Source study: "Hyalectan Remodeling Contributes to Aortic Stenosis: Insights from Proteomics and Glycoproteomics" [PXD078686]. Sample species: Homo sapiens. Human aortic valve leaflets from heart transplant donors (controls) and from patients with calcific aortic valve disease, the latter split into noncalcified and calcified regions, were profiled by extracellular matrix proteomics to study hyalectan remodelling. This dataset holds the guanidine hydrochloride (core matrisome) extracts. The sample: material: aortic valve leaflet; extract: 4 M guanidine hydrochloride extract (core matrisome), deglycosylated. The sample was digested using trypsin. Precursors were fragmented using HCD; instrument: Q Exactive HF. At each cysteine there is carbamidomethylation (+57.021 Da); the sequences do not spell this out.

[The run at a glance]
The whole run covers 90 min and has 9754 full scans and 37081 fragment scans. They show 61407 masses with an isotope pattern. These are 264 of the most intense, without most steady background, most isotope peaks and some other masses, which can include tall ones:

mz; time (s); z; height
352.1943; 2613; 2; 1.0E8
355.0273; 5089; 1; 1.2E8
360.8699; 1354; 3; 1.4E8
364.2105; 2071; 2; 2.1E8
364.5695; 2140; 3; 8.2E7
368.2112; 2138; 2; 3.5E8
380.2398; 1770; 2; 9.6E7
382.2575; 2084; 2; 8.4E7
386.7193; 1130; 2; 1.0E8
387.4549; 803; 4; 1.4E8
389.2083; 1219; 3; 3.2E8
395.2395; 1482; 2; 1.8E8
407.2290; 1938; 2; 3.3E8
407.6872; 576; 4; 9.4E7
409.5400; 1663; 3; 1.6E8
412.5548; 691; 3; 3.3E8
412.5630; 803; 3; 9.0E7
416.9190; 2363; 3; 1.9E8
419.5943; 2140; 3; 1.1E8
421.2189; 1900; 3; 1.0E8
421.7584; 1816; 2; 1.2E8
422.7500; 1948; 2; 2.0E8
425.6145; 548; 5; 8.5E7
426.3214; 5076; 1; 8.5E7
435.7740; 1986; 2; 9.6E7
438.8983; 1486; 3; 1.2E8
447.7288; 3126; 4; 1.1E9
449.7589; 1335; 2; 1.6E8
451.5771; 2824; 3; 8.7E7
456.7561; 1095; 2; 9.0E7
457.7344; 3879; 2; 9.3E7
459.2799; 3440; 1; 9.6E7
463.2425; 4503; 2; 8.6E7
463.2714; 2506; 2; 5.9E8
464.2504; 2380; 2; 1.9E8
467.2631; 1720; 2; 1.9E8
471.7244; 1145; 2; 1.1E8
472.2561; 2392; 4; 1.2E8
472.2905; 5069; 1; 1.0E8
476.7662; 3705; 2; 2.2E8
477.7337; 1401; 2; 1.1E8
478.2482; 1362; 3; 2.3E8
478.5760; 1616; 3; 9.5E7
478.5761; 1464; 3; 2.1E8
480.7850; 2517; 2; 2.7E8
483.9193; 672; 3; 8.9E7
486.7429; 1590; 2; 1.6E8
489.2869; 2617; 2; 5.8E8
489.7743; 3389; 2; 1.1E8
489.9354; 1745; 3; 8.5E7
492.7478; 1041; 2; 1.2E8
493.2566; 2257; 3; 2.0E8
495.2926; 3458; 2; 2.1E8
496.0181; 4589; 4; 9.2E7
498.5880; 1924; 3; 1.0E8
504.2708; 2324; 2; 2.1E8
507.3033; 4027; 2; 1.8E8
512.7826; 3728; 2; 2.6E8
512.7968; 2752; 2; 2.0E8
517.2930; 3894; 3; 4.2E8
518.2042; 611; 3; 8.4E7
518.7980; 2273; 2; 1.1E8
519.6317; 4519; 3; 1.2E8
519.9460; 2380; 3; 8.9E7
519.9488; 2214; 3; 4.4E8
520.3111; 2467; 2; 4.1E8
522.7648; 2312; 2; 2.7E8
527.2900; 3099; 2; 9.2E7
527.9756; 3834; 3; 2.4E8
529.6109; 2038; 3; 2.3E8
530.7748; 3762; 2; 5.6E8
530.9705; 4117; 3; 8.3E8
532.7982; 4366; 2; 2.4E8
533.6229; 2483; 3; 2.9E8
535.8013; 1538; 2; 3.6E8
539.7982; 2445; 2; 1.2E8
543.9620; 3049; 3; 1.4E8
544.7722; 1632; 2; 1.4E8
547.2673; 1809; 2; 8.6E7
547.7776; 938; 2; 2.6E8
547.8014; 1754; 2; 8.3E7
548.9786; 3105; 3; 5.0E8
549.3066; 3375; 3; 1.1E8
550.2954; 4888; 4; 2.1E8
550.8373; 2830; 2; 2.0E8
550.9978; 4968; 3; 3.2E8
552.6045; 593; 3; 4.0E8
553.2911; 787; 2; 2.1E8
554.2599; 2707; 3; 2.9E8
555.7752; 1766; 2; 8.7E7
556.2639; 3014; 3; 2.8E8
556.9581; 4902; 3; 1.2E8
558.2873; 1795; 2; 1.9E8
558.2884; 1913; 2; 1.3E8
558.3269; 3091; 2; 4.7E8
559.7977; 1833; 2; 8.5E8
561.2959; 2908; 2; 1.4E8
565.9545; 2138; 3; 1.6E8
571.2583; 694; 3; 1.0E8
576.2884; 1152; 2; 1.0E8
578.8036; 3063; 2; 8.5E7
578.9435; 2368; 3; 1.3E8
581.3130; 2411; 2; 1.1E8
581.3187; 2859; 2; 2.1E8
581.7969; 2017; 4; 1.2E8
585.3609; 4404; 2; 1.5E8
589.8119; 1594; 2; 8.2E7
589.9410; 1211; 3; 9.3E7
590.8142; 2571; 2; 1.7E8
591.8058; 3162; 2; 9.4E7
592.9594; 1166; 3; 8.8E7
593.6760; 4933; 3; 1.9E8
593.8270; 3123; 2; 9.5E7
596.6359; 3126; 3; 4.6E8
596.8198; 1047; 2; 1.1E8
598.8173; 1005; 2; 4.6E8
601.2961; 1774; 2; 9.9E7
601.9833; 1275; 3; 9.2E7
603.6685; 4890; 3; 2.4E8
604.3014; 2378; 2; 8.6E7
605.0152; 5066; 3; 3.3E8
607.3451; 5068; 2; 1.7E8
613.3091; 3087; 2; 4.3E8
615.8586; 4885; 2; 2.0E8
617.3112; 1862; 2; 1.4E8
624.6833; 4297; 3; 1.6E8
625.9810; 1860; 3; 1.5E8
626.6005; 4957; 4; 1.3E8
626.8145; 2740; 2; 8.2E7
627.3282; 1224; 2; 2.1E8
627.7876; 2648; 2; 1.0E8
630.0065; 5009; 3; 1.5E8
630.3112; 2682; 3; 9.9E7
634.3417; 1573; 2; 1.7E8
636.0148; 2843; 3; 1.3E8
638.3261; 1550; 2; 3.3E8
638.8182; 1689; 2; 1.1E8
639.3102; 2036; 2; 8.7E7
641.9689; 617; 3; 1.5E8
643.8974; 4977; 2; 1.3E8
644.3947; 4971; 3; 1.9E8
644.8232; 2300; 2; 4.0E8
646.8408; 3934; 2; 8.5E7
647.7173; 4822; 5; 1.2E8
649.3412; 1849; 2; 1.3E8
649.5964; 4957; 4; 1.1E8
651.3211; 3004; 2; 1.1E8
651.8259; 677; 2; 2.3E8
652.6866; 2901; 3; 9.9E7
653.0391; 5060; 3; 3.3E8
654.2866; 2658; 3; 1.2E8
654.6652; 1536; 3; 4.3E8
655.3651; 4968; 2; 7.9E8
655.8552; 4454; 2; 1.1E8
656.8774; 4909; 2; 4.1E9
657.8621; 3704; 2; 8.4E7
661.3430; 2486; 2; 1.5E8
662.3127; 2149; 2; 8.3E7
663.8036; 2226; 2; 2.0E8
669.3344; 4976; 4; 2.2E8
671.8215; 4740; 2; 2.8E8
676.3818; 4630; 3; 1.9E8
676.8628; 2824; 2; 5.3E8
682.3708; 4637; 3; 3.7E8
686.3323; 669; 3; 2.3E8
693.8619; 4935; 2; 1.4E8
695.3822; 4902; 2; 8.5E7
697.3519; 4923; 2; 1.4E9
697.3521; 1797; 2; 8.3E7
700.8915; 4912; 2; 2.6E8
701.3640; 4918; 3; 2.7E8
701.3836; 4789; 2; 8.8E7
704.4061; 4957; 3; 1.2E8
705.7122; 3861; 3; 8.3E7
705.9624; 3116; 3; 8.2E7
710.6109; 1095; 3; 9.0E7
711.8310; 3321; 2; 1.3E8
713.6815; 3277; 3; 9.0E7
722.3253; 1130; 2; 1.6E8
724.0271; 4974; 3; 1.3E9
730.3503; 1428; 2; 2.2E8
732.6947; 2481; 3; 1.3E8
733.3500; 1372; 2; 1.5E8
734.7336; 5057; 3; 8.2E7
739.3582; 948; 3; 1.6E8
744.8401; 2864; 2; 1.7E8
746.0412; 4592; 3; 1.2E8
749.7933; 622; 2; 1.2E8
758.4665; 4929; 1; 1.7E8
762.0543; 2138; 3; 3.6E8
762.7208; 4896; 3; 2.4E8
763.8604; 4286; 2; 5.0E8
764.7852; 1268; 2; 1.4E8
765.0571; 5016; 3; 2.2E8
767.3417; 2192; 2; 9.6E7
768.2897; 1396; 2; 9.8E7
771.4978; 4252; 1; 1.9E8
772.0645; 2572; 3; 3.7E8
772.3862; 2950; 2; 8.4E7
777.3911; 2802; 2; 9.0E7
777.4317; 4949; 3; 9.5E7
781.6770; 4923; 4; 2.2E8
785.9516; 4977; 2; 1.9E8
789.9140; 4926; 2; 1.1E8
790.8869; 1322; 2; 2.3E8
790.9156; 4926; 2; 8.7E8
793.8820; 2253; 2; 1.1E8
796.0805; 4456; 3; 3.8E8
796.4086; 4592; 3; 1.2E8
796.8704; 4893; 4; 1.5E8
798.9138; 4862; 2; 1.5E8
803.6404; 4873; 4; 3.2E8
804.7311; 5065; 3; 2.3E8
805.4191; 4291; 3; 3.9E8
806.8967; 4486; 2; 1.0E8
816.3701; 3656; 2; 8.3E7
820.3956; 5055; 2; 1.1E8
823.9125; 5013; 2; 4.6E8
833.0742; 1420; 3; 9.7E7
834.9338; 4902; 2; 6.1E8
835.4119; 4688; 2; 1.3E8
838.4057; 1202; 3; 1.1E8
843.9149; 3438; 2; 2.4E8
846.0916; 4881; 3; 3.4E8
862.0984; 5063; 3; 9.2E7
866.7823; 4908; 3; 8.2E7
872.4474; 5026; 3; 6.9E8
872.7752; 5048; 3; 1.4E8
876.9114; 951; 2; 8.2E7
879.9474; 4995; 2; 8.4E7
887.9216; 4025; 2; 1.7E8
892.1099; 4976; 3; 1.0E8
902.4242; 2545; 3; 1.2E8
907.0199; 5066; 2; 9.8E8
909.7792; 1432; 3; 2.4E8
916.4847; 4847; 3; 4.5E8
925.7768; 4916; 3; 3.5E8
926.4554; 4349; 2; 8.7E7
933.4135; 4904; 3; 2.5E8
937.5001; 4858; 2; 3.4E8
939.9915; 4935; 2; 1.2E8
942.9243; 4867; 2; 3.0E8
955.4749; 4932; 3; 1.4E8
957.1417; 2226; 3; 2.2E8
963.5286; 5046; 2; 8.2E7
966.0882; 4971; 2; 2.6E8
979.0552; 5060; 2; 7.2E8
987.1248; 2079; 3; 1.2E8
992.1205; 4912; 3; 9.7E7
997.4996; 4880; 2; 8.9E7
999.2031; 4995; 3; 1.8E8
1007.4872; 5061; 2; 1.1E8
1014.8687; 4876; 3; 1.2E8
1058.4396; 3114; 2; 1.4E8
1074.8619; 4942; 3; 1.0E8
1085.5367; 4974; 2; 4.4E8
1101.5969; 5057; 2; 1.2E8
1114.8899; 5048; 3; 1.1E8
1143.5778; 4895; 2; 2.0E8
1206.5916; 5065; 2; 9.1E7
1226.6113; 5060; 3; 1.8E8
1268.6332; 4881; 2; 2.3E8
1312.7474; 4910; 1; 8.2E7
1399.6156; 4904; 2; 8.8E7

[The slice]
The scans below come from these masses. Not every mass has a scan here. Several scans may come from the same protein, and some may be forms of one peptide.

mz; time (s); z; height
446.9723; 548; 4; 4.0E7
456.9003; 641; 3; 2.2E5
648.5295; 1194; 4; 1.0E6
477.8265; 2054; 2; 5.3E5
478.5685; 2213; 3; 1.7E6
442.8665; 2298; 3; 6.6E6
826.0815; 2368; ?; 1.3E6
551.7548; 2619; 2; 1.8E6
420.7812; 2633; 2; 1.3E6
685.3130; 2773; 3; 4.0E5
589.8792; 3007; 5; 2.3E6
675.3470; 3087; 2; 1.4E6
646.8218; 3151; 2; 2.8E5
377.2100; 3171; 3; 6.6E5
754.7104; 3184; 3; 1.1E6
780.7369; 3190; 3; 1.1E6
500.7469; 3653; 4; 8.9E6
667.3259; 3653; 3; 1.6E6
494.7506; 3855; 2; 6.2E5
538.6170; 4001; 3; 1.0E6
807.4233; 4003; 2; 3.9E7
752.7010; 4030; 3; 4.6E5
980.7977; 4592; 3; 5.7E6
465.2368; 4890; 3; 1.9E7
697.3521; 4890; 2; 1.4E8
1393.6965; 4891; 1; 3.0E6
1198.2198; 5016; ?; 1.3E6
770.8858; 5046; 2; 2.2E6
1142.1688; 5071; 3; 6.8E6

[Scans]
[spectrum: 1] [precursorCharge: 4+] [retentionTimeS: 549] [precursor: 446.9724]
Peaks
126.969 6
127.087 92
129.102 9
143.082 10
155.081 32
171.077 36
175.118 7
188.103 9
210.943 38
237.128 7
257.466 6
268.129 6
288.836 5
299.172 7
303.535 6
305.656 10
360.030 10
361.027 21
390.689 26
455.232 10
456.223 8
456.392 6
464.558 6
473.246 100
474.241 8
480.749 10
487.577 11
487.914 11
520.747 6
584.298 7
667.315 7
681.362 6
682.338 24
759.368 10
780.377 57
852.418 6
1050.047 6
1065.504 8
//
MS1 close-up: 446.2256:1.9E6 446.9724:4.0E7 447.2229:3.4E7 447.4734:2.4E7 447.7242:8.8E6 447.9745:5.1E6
What it could be:
1. GPP(ox)GPP(ox)GKDGLP(ox)GHP(ox)GQR (fair, 70%)
2. anything else (speculative, 30%)
Fragment annotation: {"y(1)": 175.118, "y(4)": 473.246, "y(4)^2": 237.128, "y(5)^2": 305.656, "y(6)": 667.315, "y(7)": 780.377, "y(7)^2": 390.689, "y(10)": 1065.504, "y(13)^2": 682.338, "y(13)^3": 455.232, "y(14)^3": 487.577, "y(15)^2": 759.368, "b(2)": 155.081, "b(3)": 268.129, "y(4)-NH3": 456.223, "a(2)": 127.087, "int(P(ox)G-CO)": 143.082, "int(P(ox)G)": 171.077, "int(P(ox)GK)": 299.172, "y(14)^3 13C": 487.914}

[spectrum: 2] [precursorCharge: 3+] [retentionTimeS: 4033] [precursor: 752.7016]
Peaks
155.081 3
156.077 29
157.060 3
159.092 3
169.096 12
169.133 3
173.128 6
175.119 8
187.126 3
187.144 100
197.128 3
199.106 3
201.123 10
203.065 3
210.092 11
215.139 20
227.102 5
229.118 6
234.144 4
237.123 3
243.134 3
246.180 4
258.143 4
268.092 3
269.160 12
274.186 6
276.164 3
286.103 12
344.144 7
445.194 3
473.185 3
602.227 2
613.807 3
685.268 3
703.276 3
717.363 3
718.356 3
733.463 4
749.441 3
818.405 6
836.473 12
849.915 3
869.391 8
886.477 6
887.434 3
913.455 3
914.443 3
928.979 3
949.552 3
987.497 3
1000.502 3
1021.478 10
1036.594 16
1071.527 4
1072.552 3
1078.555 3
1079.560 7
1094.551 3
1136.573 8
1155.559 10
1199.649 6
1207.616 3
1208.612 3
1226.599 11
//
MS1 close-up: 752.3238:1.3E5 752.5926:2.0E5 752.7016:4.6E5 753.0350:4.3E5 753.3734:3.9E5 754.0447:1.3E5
What it could be:
1. TIDDLEETLASAKEENVEIH (good, 90%)
Fragment annotation: {"y(1)": 156.077, "y(2)": 269.160, "y(7)": 869.391, "y(10)": 1155.559, "y(11)": 1226.599, "y(11)^2": 613.807, "y(15)^2": 849.915, "y(18)^2": 1021.478, "b(2)": 215.139, "b(4)": 445.194, "y(11)-H2O": 1208.612, "b(2)-H2O": 197.128, "a(2)": 187.144, "int(ID-CO)": 201.123, "int(ID)": 229.118, "int(LE)": 243.134, "int(KE)": 258.143, "int(IDD)": 344.144, "int(DDLE)": 473.185}

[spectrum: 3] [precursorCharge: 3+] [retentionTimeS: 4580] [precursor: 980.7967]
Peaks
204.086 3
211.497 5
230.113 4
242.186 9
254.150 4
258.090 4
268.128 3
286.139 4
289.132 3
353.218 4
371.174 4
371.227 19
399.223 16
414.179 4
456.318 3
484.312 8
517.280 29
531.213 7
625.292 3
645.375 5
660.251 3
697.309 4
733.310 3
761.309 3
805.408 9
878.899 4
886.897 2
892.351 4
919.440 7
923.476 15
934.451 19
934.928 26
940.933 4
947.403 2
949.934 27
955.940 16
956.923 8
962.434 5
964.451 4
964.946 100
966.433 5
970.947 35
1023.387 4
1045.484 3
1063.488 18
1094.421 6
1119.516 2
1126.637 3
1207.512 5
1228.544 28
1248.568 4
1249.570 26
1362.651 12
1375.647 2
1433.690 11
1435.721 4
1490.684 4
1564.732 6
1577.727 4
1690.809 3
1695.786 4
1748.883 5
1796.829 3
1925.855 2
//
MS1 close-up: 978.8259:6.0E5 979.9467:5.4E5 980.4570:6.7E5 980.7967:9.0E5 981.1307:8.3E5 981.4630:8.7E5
What it could be: no peptide assigned

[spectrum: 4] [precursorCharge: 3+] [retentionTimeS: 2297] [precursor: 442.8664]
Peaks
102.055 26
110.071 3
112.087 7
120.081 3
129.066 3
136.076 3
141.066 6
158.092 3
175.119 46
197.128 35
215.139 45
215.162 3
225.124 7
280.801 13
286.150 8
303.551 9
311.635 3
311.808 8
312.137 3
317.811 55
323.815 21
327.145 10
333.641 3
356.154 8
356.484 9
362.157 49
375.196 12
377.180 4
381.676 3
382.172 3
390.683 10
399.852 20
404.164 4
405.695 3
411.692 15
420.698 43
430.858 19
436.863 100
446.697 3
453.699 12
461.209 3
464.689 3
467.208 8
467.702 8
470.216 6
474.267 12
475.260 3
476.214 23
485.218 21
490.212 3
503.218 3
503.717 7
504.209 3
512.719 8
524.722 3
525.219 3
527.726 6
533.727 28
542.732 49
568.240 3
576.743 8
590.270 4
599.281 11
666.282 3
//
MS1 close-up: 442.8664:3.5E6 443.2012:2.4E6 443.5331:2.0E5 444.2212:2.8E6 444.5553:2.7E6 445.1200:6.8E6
What it could be: no confident match

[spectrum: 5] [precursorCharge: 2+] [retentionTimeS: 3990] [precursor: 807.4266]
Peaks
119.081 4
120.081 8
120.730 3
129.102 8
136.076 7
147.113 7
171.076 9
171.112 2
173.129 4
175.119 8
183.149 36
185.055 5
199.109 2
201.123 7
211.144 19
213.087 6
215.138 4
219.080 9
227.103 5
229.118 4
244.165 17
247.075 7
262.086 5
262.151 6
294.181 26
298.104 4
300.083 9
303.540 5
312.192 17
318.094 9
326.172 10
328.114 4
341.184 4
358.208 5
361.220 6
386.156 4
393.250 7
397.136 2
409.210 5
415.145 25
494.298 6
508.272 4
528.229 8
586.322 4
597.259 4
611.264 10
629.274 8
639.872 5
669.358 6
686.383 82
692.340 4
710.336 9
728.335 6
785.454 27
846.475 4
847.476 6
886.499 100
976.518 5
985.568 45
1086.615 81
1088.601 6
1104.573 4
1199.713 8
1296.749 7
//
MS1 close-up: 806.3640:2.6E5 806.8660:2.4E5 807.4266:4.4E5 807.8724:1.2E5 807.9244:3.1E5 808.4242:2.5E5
What it could be:
1. DSDPITVTVPVEVSR (firm, 99%)
Fragment annotation: {"y(1)": 175.119, "y(2)": 262.151, "y(3)": 361.220, "y(6)": 686.383, "y(7)": 785.454, "y(8)": 886.499, "y(9)": 985.568, "y(10)": 1086.615, "y(11)": 1199.713, "y(12)": 1296.749, "b(3)": 318.094, "b(4)": 415.145, "b(5)": 528.229, "b(6)": 629.274, "y(6)-NH3": 669.358, "y(12)-H2O^2": 639.872, "b(2)-H2O": 185.055, "b(3)-H2O": 300.083, "b(4)-H2O": 397.136, "b(6)-H2O": 611.264, "b(7)-H2O": 710.336, "int(TV-CO)": 173.129, "int(PI-CO)": 183.149, "int(TV)": 201.123, "int(PI)": 211.144, "int(DP)": 213.087, "int(IT)": 215.138, "int(VE)": 229.118, "int(PIT-H2O)": 294.181, "int(PIT)": 312.192, "int(DPI)": 326.172}

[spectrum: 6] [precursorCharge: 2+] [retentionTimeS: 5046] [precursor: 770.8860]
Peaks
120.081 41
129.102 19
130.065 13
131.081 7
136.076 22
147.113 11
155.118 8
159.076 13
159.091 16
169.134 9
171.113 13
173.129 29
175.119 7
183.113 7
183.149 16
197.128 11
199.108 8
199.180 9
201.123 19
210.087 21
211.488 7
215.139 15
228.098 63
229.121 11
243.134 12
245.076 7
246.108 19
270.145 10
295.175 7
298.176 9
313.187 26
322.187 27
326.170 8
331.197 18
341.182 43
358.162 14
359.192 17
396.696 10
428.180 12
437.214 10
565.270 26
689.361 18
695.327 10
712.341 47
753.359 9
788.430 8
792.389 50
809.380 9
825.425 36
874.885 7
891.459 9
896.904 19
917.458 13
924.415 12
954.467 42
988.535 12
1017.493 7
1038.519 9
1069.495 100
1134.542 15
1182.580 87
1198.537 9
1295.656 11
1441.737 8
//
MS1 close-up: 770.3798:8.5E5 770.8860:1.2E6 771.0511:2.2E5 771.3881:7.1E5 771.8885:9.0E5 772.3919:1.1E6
What it could be:
1. ASSIIDELFQDRF (firm, 99%)
Fragment annotation: {"y(2)": 322.187, "y(3)": 437.214, "y(4)": 565.270, "y(5)": 712.341, "y(6)": 825.425, "y(7)": 954.467, "y(8)": 1069.495, "y(9)": 1182.580, "y(10)": 1295.656, "b(2)": 159.076, "b(3)": 246.108, "b(4)": 359.192, "b(3)-H2O": 228.098, "b(4)-H2O": 341.182, "a(2)": 131.081, "a(4)": 331.197, "int(SI-CO)": 173.129, "int(SI-H2O)": 183.113, "int(SI)": 201.123, "int(EL-CO)": 215.139, "int(EL)": 243.134, "int(DE)": 245.076, "int(IDE)": 358.162, "imm(F)": 120.081}

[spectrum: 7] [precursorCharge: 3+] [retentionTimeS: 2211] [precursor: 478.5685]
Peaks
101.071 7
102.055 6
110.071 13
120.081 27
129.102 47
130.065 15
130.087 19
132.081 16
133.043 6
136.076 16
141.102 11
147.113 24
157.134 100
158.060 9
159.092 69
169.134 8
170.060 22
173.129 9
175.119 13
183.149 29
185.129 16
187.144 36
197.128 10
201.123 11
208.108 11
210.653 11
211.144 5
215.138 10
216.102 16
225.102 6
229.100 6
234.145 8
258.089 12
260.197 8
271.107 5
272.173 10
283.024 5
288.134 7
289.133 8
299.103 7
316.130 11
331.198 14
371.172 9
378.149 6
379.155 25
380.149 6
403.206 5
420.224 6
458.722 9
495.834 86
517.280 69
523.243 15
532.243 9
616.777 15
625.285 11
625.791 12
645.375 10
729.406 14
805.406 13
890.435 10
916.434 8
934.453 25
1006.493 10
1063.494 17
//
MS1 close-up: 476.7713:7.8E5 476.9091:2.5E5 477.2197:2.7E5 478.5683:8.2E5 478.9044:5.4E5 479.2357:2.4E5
What it could be:
1. ALWEECKPCLK (firm, 99%)
Fragment annotation: {"y(1)": 147.113, "y(2)": 260.197, "y(3)": 420.224, "y(4)": 517.280, "y(5)": 645.375, "y(6)": 805.406, "y(6)^2": 403.206, "y(7)": 934.453, "y(8)": 1063.494, "y(9)^2": 625.285, "b(2)": 185.129, "y(1)-H2O": 129.102, "y(1)-NH3": 130.087, "y(7)-H2O": 916.434, "y(7)-H2O^2": 458.722, "y(8)-H2O^2": 523.243, "y(9)-NH3^2": 616.777, "a(2)": 157.134, "int(PC)": 258.089, "int(WE-CO)": 288.134, "int(CK)": 289.133, "int(WE)": 316.130, "int(PCL)": 371.172, "imm(E)": 102.055, "imm(C(cam))": 133.043, "imm(W)": 159.092, "y(9)^2 13C": 625.791}

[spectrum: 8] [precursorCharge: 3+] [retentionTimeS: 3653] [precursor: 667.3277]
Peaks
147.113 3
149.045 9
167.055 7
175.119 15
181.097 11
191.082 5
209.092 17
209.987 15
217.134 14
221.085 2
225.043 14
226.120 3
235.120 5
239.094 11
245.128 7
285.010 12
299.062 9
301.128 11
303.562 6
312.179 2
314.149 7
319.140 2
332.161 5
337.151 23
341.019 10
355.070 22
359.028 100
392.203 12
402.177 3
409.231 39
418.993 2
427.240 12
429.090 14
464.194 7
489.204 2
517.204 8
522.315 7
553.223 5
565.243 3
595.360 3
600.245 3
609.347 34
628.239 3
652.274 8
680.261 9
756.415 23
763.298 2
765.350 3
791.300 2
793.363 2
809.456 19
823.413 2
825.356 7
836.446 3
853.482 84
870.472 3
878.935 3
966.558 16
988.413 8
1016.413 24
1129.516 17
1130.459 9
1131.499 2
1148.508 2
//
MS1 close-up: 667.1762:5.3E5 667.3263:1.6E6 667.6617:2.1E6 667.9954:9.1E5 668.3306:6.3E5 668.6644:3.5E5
What it could be:
1. EPQDTYHYLPFSLPHR (firm, 99%)
Fragment annotation: {"y(1)": 175.119, "y(2)": 312.179, "y(3)": 409.231, "y(4)": 522.315, "y(5)": 609.347, "y(6)": 756.415, "y(7)": 853.482, "y(7)^2": 427.240, "y(8)": 966.558, "y(13)^2": 823.413, "y(3)-NH3": 392.203, "y(7)-NH3": 836.446, "y(14)-NH3^2": 878.935, "b(2)-H2O": 209.092, "b(3)-H2O": 337.151, "b(5)-H2O": 553.223, "b(8)-H2O": 1016.413, "b(9)-H2O^2": 565.243, "int(PF-CO)": 217.134, "int(PQ)": 226.120, "int(PH)": 235.120, "int(PF)": 245.128, "int(YH)": 301.128, "int(PFS-H2O)": 314.149, "int(PFS)": 332.161, "int(TYH)": 402.177, "int(YHY)": 464.194, "int(DTYH)": 517.204}

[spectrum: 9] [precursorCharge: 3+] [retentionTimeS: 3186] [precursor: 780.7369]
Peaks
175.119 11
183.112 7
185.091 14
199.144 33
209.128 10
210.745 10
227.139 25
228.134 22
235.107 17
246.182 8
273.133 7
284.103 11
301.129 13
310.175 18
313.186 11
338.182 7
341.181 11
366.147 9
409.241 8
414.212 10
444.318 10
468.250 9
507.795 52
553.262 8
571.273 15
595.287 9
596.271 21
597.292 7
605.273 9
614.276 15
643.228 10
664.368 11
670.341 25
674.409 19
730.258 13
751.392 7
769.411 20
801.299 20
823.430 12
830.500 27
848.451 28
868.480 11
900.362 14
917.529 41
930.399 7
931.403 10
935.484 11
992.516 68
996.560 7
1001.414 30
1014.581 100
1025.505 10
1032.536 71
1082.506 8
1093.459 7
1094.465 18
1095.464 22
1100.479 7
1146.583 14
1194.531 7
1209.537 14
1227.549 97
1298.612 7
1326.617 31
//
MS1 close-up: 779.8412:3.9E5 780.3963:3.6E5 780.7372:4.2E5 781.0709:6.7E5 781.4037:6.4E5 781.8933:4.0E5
What it could be:
1. (+26)-VTTVASHTSDSDVPSGVTEVVVK (speculative, 35%)
2. anything else (fair, 65%)
Fragment annotation: {"y(2)": 246.182, "y(4)": 444.318, "y(6)": 674.409, "y(8)": 830.500, "y(9)": 917.529, "y(10)": 1014.581, "y(10)^2": 507.795, "b(2)": 227.139, "b(8)": 823.430, "b(12)": 1227.549, "b(12)^2": 614.276, "b(13)": 1326.617, "b(2)-H2O": 209.128, "b(3)-H2O": 310.175, "b(4)-H2O": 409.241, "b(12)-H2O": 1209.537, "b(12)-H2O^2": 605.273, "a(2)": 199.144, "int(PS)": 185.091, "int(VPSG)": 341.181, "int(PSGVTE)": 571.273}

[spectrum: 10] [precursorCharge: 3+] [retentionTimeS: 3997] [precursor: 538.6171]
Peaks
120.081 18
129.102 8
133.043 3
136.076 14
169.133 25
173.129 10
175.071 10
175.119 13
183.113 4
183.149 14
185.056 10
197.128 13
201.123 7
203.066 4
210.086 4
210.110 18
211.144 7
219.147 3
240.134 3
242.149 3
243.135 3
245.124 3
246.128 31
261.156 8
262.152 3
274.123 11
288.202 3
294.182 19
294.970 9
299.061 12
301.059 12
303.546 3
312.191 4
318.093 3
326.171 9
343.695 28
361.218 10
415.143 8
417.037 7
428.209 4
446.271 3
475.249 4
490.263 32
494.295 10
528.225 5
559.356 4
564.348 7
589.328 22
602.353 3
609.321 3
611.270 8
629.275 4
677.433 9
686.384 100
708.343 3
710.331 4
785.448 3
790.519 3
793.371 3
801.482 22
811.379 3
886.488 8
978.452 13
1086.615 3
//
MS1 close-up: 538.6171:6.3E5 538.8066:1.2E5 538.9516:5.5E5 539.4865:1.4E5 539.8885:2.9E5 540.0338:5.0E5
The same neutral mass as scan 5, at another charge and at about the same time. Shared peaks include that scan's b(6), y(1), y(2), y(3), y(6), y(7), y(8) and y(10).
What it could be:
1. DSDPITVTVPVEVSR (firm, 99%)
Fragment annotation: {"y(1)": 175.119, "y(2)": 262.152, "y(3)": 361.218, "y(4)": 490.263, "y(5)": 589.328, "y(6)": 686.384, "y(6)^2": 343.695, "y(7)": 785.448, "y(8)": 886.488, "y(10)": 1086.615, "b(2)": 203.066, "b(3)": 318.093, "b(4)": 415.143, "b(5)": 528.225, "b(6)": 629.275, "y(2)-NH3": 245.124, "b(2)-H2O": 185.056, "b(6)-H2O": 611.270, "b(7)-H2O": 710.331, "b(8)-H2O": 811.379, "a(2)": 175.071, "int(VP-CO)": 169.133, "int(TV-CO)": 173.129, "int(TV-H2O)": 183.113, "int(PI-CO)": 183.149, "int(VP)": 197.128, "int(TV)": 201.123, "int(PI)": 211.144, "int(PIT-H2O)": 294.182, "int(PIT)": 312.191, "int(DPI)": 326.171}

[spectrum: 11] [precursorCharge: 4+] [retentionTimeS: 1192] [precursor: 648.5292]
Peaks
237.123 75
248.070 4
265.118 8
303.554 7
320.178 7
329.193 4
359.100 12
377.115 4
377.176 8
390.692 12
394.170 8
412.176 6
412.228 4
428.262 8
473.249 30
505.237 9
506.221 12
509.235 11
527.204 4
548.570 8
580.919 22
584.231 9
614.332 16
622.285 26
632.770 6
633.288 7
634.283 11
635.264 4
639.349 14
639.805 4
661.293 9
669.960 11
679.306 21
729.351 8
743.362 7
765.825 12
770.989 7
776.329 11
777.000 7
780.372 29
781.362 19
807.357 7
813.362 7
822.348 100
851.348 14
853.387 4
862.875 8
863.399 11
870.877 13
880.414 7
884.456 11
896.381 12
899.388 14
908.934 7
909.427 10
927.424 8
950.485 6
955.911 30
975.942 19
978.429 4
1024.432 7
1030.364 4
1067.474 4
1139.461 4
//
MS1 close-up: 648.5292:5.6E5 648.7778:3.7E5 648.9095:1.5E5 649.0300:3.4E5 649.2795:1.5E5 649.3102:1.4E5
What it could be:
1. GDP(ox)GPSGPP(ox)GPP(ox)GDDGERGDDGEVGPR (speculative, 35%)
2. anything else (fair, 65%)
Fragment annotation: {"y(3)": 329.193, "y(4)": 428.262, "y(6)": 614.332, "y(7)": 729.351, "y(12)^2": 622.285, "y(15)^2": 765.825, "y(16)^2": 822.348, "y(16)^3": 548.570, "y(17)^2": 870.877, "y(17)^3": 580.919, "y(18)^2": 899.388, "y(19)^2": 955.911, "y(20)^3": 669.960, "b(6)": 527.204, "b(7)": 584.231, "b(10)": 851.348, "y(21)-NH3^2": 1024.432, "b(9)-H2O": 776.329, "int(P(ox)GPSGP)": 509.235}

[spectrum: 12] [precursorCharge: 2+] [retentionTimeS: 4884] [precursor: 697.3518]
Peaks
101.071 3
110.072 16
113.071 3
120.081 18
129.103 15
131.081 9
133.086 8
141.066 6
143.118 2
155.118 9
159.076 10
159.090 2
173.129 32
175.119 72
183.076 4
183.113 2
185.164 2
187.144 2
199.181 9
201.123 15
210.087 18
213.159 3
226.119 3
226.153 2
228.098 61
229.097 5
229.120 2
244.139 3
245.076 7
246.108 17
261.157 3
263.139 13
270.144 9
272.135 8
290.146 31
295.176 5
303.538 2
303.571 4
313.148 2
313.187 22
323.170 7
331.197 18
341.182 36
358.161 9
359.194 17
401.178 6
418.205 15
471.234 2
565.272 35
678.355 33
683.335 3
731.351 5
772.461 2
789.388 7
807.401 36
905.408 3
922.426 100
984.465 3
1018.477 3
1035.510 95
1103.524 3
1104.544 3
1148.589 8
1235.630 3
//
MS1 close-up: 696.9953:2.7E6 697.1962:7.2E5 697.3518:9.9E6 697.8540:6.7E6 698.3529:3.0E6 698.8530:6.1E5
Against scan 6, this peptide measures about 147.07 Da lighter. Shared peaks include scan 6's b(2), b(3) and b(4). Shifted by that mass: that scan's y(2) to 175.119 (y(1) here), y(3) to 290.146 (y(2) here), y(4) to 418.205 (y(3) here), y(5) to 565.272 (y(4) here), y(6) to 678.355 (y(5) here).
What it could be:
1. ASSIIDELFQDR (firm, 99%)
Fragment annotation: {"y(1)": 175.119, "y(2)": 290.146, "y(3)": 418.205, "y(4)": 565.272, "y(5)": 678.355, "y(6)": 807.401, "y(7)": 922.426, "y(8)": 1035.510, "y(9)": 1148.589, "y(10)": 1235.630, "b(2)": 159.076, "b(3)": 246.108, "b(4)": 359.194, "y(2)-H2O": 272.135, "y(3)-NH3": 401.178, "y(6)-H2O": 789.388, "y(8)-NH3": 1018.477, "b(2)-H2O": 141.066, "b(3)-H2O": 228.098, "b(4)-H2O": 341.182, "a(2)": 131.081, "a(4)": 331.197, "int(SI-CO)": 173.129, "int(SI-H2O)": 183.113, "int(SI)": 201.123, "int(ID)": 229.120, "int(DE)": 245.076, "int(IDE)": 358.161, "imm(Q)": 101.071, "imm(F)": 120.081}

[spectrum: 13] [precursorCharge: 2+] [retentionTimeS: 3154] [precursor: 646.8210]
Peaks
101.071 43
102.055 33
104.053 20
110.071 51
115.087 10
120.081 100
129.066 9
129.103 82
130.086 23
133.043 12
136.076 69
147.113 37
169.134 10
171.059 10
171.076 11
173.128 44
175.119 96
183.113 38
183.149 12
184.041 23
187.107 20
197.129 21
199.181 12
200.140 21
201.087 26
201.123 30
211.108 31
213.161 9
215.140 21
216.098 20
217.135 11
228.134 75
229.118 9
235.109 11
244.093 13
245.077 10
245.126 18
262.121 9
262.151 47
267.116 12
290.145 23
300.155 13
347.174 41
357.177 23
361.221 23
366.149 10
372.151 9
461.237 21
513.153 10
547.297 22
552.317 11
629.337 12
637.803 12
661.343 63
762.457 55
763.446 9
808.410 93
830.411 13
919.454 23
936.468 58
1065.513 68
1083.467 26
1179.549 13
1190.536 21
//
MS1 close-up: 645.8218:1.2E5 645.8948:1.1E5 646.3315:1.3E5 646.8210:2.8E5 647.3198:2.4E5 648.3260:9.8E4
What it could be:
1. LNEQFNWVSR (firm, 99%)
Fragment annotation: {"y(1)": 175.119, "y(2)": 262.151, "y(3)": 361.221, "y(4)": 547.297, "y(5)": 661.343, "y(6)": 808.410, "y(7)": 936.468, "y(8)": 1065.513, "y(9)": 1179.549, "b(2)": 228.134, "b(3)": 357.177, "y(2)-NH3": 245.126, "b(2)-NH3": 211.108, "a(2)": 200.140, "int(VS)": 187.107, "int(NE-CO)": 216.098, "int(NE)": 244.093, "int(FN)": 262.121, "int(NEQ)": 372.151, "imm(Q)": 101.071, "imm(E)": 102.055, "imm(F)": 120.081}

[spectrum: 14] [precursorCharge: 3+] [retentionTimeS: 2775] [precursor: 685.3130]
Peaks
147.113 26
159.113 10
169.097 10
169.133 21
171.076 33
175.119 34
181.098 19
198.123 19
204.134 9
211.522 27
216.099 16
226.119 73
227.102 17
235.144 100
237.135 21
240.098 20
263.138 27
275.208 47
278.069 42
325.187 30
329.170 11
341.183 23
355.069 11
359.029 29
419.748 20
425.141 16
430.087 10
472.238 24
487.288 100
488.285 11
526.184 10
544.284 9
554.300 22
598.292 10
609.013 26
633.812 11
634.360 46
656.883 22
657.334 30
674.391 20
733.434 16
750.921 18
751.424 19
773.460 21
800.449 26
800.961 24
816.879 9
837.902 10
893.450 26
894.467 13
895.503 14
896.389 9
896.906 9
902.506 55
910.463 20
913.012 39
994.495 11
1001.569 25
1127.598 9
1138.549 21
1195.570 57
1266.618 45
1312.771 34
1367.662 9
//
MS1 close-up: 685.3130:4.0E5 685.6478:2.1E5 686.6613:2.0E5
What it could be:
1. VYCN(deam)FTAGGSTCVFPDKK with an M+2 precursor (good, 90%)
Fragment annotation: {"y(1)": 147.113, "y(2)": 275.208, "y(4)": 487.288, "y(5)": 634.360, "y(6)": 733.434, "y(7)": 893.450, "y(8)": 994.495, "y(10)": 1138.549, "y(11)": 1195.570, "y(11)^2": 598.292, "y(12)": 1266.618, "y(12)^2": 633.812, "y(13)": 1367.662, "b(2)": 263.138, "a(2)": 235.144, "int(PDK)": 341.183}

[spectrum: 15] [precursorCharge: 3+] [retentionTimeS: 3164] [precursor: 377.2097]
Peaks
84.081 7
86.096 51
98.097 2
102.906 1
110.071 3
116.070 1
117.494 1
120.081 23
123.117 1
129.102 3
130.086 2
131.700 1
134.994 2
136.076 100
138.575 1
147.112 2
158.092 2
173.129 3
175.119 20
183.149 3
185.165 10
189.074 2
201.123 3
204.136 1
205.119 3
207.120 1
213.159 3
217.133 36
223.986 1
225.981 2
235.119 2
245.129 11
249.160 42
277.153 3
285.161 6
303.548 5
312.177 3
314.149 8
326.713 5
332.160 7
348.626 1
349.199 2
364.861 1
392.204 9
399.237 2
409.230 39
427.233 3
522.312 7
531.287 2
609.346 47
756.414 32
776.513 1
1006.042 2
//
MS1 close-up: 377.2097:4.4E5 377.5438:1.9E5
Relative to scan 8, the neutral mass is about 870.35 Da lighter. Shared peaks include scan 8's y(1), y(2), y(3), y(4), y(5), y(6) and y(7)^2.
What it could be:
1. YLPFSLPHR (firm, 99%)
Fragment annotation: {"y(1)": 175.119, "y(2)": 312.177, "y(3)": 409.230, "y(3)^2": 205.119, "y(4)": 522.312, "y(5)": 609.346, "y(6)": 756.414, "y(7)^2": 427.233, "y(7)^3": 285.161, "b(2)": 277.153, "y(1)-NH3": 158.092, "y(3)-NH3": 392.204, "a(2)": 249.160, "int(SL-CO)": 173.129, "int(SL)": 201.123, "int(PF-CO)": 217.133, "int(PH)": 235.119, "int(PF)": 245.129, "int(PFS-H2O)": 314.149, "int(PFS)": 332.160, "imm(L/I)": 86.096, "imm(H)": 110.071, "imm(F)": 120.081, "imm(Y)": 136.076}

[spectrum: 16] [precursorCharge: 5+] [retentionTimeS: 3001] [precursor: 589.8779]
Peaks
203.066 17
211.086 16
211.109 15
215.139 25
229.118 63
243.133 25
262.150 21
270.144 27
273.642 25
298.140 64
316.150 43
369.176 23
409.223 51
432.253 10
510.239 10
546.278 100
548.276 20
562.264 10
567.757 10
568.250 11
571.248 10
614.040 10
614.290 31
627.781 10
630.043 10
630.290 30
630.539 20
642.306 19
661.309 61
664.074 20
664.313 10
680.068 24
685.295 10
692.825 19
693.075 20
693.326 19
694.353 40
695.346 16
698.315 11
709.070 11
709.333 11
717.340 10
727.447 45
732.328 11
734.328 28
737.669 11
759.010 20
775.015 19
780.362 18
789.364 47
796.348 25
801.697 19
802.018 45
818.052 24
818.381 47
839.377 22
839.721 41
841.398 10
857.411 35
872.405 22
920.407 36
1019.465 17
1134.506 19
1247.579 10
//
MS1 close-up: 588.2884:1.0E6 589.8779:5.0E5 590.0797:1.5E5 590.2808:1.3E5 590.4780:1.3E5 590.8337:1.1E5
What it could be:
1. IDSLLENDRQQTHM(ox)LDVMQDHFSR with an M+1 precursor (tentative, 40%)
2. IDSLLEN(deam)DRQQTHM(ox)LDVMQDHFSR (speculative, 25%)
3. IDSLLENDRQQ(deam)THM(ox)LDVMQDHFSR (speculative, 5%)
4. IDSLLENDRQ(deam)QTHM(ox)LDVMQDHFSR (speculative, 5%)
5. anything else (speculative, 25%)
Fragment annotation (top candidate): {"y(2)": 262.150, "y(3)": 409.223, "y(4)": 546.278, "y(4)^2": 273.642, "y(5)": 661.309, "y(6)": 789.364, "y(7)": 920.407, "y(8)": 1019.465, "y(8)^2": 510.239, "y(9)": 1134.506, "y(9)^2": 567.757, "y(10)": 1247.579, "y(15)^3": 630.290, "y(19)^3": 801.697, "y(20)^3": 839.377, "b(2)": 229.118, "b(3)": 316.150, "b(2)-H2O": 211.109, "b(3)-H2O": 298.140, "int(DS)": 203.066, "int(LE-CO)": 215.139, "int(LE)": 243.133}

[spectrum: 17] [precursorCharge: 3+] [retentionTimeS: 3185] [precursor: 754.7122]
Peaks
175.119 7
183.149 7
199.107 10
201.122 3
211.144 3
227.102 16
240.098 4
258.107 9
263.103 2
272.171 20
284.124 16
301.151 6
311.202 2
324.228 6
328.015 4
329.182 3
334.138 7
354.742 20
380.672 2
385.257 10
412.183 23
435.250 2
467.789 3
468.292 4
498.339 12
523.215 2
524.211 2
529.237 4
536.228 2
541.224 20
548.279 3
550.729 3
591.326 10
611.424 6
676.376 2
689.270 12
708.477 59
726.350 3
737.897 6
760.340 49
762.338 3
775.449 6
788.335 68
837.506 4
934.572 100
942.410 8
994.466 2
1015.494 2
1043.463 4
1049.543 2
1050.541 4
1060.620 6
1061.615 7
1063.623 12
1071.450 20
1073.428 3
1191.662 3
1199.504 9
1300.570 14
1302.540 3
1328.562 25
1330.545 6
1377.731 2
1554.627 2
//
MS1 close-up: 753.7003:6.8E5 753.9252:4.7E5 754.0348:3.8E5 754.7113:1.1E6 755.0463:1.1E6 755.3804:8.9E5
What it could be:
1. ADRGECVPGEQEPEPILIPR (firm, 99%)
Fragment annotation: {"y(1)": 175.119, "y(2)": 272.171, "y(3)": 385.257, "y(4)": 498.339, "y(5)": 611.424, "y(6)": 708.477, "y(6)^2": 354.742, "y(8)": 934.572, "y(8)^2": 467.789, "y(9)": 1063.623, "y(10)": 1191.662, "y(12)": 1377.731, "y(13)^2": 737.897, "b(5)": 529.237, "b(6)": 689.270, "b(7)": 788.335, "b(9)": 942.410, "b(10)": 1071.450, "b(10)^2": 536.228, "b(11)": 1199.504, "b(12)": 1328.562, "a(7)": 760.340, "a(10)": 1043.463, "int(PI-CO)": 183.149, "int(EP-CO)": 199.107, "int(PI)": 211.144, "int(EP)": 227.102, "int(EQ-H2O)": 240.098, "int(EQ)": 258.107, "int(PGE)": 284.124, "int(PIL)": 324.228, "int(PGEQ)": 412.183, "int(PGEQE)": 541.224, "y(8)^2 13C": 468.292}

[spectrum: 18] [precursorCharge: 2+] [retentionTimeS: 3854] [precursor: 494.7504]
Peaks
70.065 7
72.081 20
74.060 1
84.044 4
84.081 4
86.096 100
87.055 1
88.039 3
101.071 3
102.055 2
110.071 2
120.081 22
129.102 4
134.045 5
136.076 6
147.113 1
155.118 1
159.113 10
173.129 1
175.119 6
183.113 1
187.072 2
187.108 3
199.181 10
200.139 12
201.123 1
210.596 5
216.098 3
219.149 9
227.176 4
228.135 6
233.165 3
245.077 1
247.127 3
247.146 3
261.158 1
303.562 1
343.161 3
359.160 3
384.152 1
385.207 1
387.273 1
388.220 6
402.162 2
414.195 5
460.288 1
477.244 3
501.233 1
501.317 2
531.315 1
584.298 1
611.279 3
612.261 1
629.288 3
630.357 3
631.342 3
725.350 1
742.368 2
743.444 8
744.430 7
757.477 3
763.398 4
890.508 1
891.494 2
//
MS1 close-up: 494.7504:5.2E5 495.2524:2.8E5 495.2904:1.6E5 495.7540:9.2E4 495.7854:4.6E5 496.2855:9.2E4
What it could be:
1. NIDASQLLD (good, 90%)
Fragment annotation: {"y(1)": 134.045, "y(2)": 247.127, "b(2)": 228.135, "b(3)": 343.161, "b(4)": 414.195, "b(5)": 501.233, "b(6)": 629.288, "b(7)": 742.368, "b(6)-H2O": 611.279, "b(6)-NH3": 612.261, "b(7)-NH3": 725.350, "a(1)": 87.055, "a(2)": 200.139, "int(DA)": 187.072, "int(LL-CO)": 199.181, "int(SQ)": 216.098, "int(LL)": 227.176, "int(DASQ)": 402.162, "imm(Q-NH3)": 84.044, "imm(L/I)": 86.096, "imm(D)": 88.039, "imm(Q)": 101.071}

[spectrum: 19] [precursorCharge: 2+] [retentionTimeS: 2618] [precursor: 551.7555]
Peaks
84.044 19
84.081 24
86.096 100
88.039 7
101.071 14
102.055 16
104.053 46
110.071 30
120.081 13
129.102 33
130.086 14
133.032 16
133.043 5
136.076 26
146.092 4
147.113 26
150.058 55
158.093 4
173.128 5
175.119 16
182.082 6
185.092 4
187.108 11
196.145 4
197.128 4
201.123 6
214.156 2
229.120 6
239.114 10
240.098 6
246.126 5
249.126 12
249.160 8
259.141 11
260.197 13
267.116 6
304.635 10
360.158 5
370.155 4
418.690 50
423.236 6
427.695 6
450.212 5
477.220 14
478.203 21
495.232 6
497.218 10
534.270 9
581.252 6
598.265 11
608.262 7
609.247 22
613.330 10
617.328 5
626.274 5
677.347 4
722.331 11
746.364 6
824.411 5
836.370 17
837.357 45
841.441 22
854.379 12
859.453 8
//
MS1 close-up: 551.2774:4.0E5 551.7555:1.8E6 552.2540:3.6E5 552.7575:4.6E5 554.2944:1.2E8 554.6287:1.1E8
What it could be:
1. QQTHMLDVM (firm, 98%)
Fragment annotation: {"y(1)": 150.058, "y(2)": 249.126, "b(4)": 495.232, "b(5)": 626.274, "b(7)": 854.379, "b(7)^2": 427.695, "b(2)-H2O": 239.114, "b(2)-NH3": 240.098, "b(4)-H2O": 477.220, "b(4)-NH3": 478.203, "b(5)-H2O": 608.262, "b(5)-NH3": 609.247, "b(5)-H2O^2": 304.635, "b(6)-NH3": 722.331, "b(7)-H2O": 836.370, "b(7)-NH3": 837.357, "b(7)-H2O^2": 418.690, "a(1)": 101.071, "int(LD-CO)": 201.123, "int(LD)": 229.120, "int(MLD)": 360.158, "int(THM)": 370.155, "int(HMLD)": 497.218, "imm(Q-NH3)": 84.044, "imm(L/I)": 86.096, "imm(D)": 88.039, "imm(M)": 104.053, "imm(H)": 110.071}

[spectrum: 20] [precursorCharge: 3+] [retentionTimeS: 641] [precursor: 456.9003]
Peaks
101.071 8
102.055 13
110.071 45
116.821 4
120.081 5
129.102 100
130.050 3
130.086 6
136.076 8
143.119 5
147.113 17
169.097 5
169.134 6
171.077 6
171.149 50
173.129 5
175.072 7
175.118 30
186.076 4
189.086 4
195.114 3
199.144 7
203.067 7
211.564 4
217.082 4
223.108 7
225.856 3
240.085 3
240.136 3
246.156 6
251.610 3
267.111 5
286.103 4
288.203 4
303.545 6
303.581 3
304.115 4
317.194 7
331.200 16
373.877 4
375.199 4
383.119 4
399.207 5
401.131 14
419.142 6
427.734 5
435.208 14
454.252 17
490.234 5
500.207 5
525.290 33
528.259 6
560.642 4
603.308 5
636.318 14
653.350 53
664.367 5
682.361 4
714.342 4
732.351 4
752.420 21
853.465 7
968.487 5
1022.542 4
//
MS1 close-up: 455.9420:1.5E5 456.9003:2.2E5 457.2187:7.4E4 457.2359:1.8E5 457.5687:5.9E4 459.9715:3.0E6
What it could be:
1. VVDSDTVQAHAAR (firm, 99%)
Fragment annotation: {"y(1)": 175.118, "y(2)": 246.156, "y(3)": 317.194, "y(4)": 454.252, "y(5)": 525.290, "y(6)": 653.350, "y(7)": 752.420, "y(8)": 853.465, "y(9)": 968.487, "b(2)": 199.144, "y(6)-NH3": 636.318, "a(2)": 171.149, "int(DS-CO)": 175.072, "int(DT-CO)": 189.086, "int(DS)": 203.067, "int(DT)": 217.082, "int(SDT-H2O)": 286.103, "int(SDT)": 304.115, "int(DSDT)": 419.142, "imm(Q)": 101.071, "imm(H)": 110.071}

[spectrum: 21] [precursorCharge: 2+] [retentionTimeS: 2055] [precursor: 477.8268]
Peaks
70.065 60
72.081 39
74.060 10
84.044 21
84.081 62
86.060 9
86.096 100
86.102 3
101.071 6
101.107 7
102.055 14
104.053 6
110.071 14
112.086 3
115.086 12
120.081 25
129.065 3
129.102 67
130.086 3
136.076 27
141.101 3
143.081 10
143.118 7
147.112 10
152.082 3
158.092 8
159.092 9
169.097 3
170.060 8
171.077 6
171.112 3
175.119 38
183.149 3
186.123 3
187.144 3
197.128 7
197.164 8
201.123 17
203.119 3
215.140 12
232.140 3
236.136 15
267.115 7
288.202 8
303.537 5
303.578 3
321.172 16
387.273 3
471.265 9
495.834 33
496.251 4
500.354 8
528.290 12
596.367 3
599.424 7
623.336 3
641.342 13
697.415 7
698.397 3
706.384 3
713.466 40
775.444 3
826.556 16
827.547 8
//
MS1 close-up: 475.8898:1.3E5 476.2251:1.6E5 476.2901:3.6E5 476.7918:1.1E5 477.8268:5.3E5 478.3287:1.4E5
What it could be:
1. KINVIVLR (firm, 99%)
Fragment annotation: {"y(1)": 175.119, "y(2)": 288.202, "y(3)": 387.273, "y(4)": 500.354, "y(5)": 599.424, "y(6)": 713.466, "y(7)": 826.556, "y(1)-NH3": 158.092, "a(1)": 101.107, "imm(V)": 72.081, "imm(K-NH3)": 84.081, "imm(L/I)": 86.096, "imm(R-NH3)": 112.086}

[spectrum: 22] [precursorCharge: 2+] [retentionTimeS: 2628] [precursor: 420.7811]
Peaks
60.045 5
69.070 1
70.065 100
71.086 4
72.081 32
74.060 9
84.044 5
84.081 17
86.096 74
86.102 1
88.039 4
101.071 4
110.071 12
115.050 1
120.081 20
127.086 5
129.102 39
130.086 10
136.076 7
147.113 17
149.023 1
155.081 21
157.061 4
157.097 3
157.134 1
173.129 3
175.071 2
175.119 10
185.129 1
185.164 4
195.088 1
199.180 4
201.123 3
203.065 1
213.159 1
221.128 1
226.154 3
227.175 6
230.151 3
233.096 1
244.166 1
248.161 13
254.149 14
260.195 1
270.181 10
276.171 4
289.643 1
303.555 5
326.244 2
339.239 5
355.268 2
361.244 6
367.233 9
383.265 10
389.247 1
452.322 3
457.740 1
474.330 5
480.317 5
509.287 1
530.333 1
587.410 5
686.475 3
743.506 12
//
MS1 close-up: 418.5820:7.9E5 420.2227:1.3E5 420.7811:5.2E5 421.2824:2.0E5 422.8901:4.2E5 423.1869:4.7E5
What it could be:
1. PGVILLTK (firm, 99%)
Fragment annotation: {"y(1)": 147.113, "y(2)": 248.161, "y(3)": 361.244, "y(4)": 474.330, "y(5)": 587.410, "y(6)": 686.475, "y(7)": 743.506, "b(2)": 155.081, "b(3)": 254.149, "b(4)": 367.233, "b(5)": 480.317, "y(1)-H2O": 129.102, "y(1)-NH3": 130.086, "y(2)-H2O": 230.151, "a(2)": 127.086, "a(3)": 226.154, "a(4)": 339.239, "a(5)": 452.322, "int(GV)": 157.097, "int(VI-CO)": 185.164, "int(IL-CO)": 199.180, "int(VI)": 213.159, "int(IL)": 227.175, "int(GVI)": 270.181, "int(VIL)": 326.244, "int(GVIL)": 383.265, "imm(P)": 70.065, "imm(V)": 72.081, "imm(T)": 74.060, "imm(K-NH3)": 84.081, "imm(L/I)": 86.096}

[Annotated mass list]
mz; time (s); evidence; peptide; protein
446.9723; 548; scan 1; GPP(ox)GPP(ox)GKDGLP(ox)GHP(ox)GQR (uncertain); COL5A1 (or a close relative), if the peptide is right
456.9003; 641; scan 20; VVDSDTVQAHAAR; SYNPO2
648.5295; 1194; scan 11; GDP(ox)GPSGPP(ox)GPP(ox)GDDGERGDDGEVGPR (only a guess); COL5A1, if the peptide is right
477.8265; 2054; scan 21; KINVIVLR; ECM2
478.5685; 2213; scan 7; ALWEECKPCLK; CLU
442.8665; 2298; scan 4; unlabelled; -
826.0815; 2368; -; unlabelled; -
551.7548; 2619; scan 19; QQTHMLDVM; CLU
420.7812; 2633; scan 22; PGVILLTK; CCL18
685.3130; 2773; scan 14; VYCN(deam)FTAGGSTCVFPDKK with an M+2 precursor; COL5A1
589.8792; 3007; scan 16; IDSLLENDRQQTHM(ox)LDVMQDHFSR with an M+1 precursor (only a guess); CLU, if the peptide is right
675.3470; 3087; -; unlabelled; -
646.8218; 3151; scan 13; LNEQFNWVSR; CLU
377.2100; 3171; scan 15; YLPFSLPHR; CLU
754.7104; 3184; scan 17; ADRGECVPGEQEPEPILIPR; AMBP
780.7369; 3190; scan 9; (+26)-VTTVASHTSDSDVPSGVTEVVVK (only a guess); CLU, if the peptide is right
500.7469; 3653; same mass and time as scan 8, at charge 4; EPQDTYHYLPFSLPHR; CLU
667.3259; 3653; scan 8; EPQDTYHYLPFSLPHR; CLU
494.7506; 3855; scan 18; NIDASQLLD; COL5A1
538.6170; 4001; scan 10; DSDPITVTVPVEVSR; CLU
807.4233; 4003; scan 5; DSDPITVTVPVEVSR; CLU
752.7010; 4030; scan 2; TIDDLEETLASAKEENVEIH; TPM2 (or a close relative)
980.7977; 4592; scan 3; unlabelled; -
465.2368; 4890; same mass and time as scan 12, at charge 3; ASSIIDELFQDR; CLU
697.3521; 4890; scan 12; ASSIIDELFQDR; CLU
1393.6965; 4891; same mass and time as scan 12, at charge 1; ASSIIDELFQDR; CLU
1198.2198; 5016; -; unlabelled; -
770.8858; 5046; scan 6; ASSIIDELFQDRF; CLU
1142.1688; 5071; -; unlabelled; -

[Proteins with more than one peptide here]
- Scans 5, 6, 7, 8, 10, 12, 13, 15 and 19: 8 peptides of Clusterin (CLU, P10909). These scans cover residues 108-118, 168-176, 183-195, 199-214, 362-371 and 411-425 of its 449 residues. Scans 9 and 16 may belong here too.
- Scans 14 and 18: 2 peptides of Collagen alpha-1(V) chain (COL5A1, P20908). These scans cover residues 1586-1594 and 1669-1686 of its 1838 residues. Scans 1 and 11 may belong here too.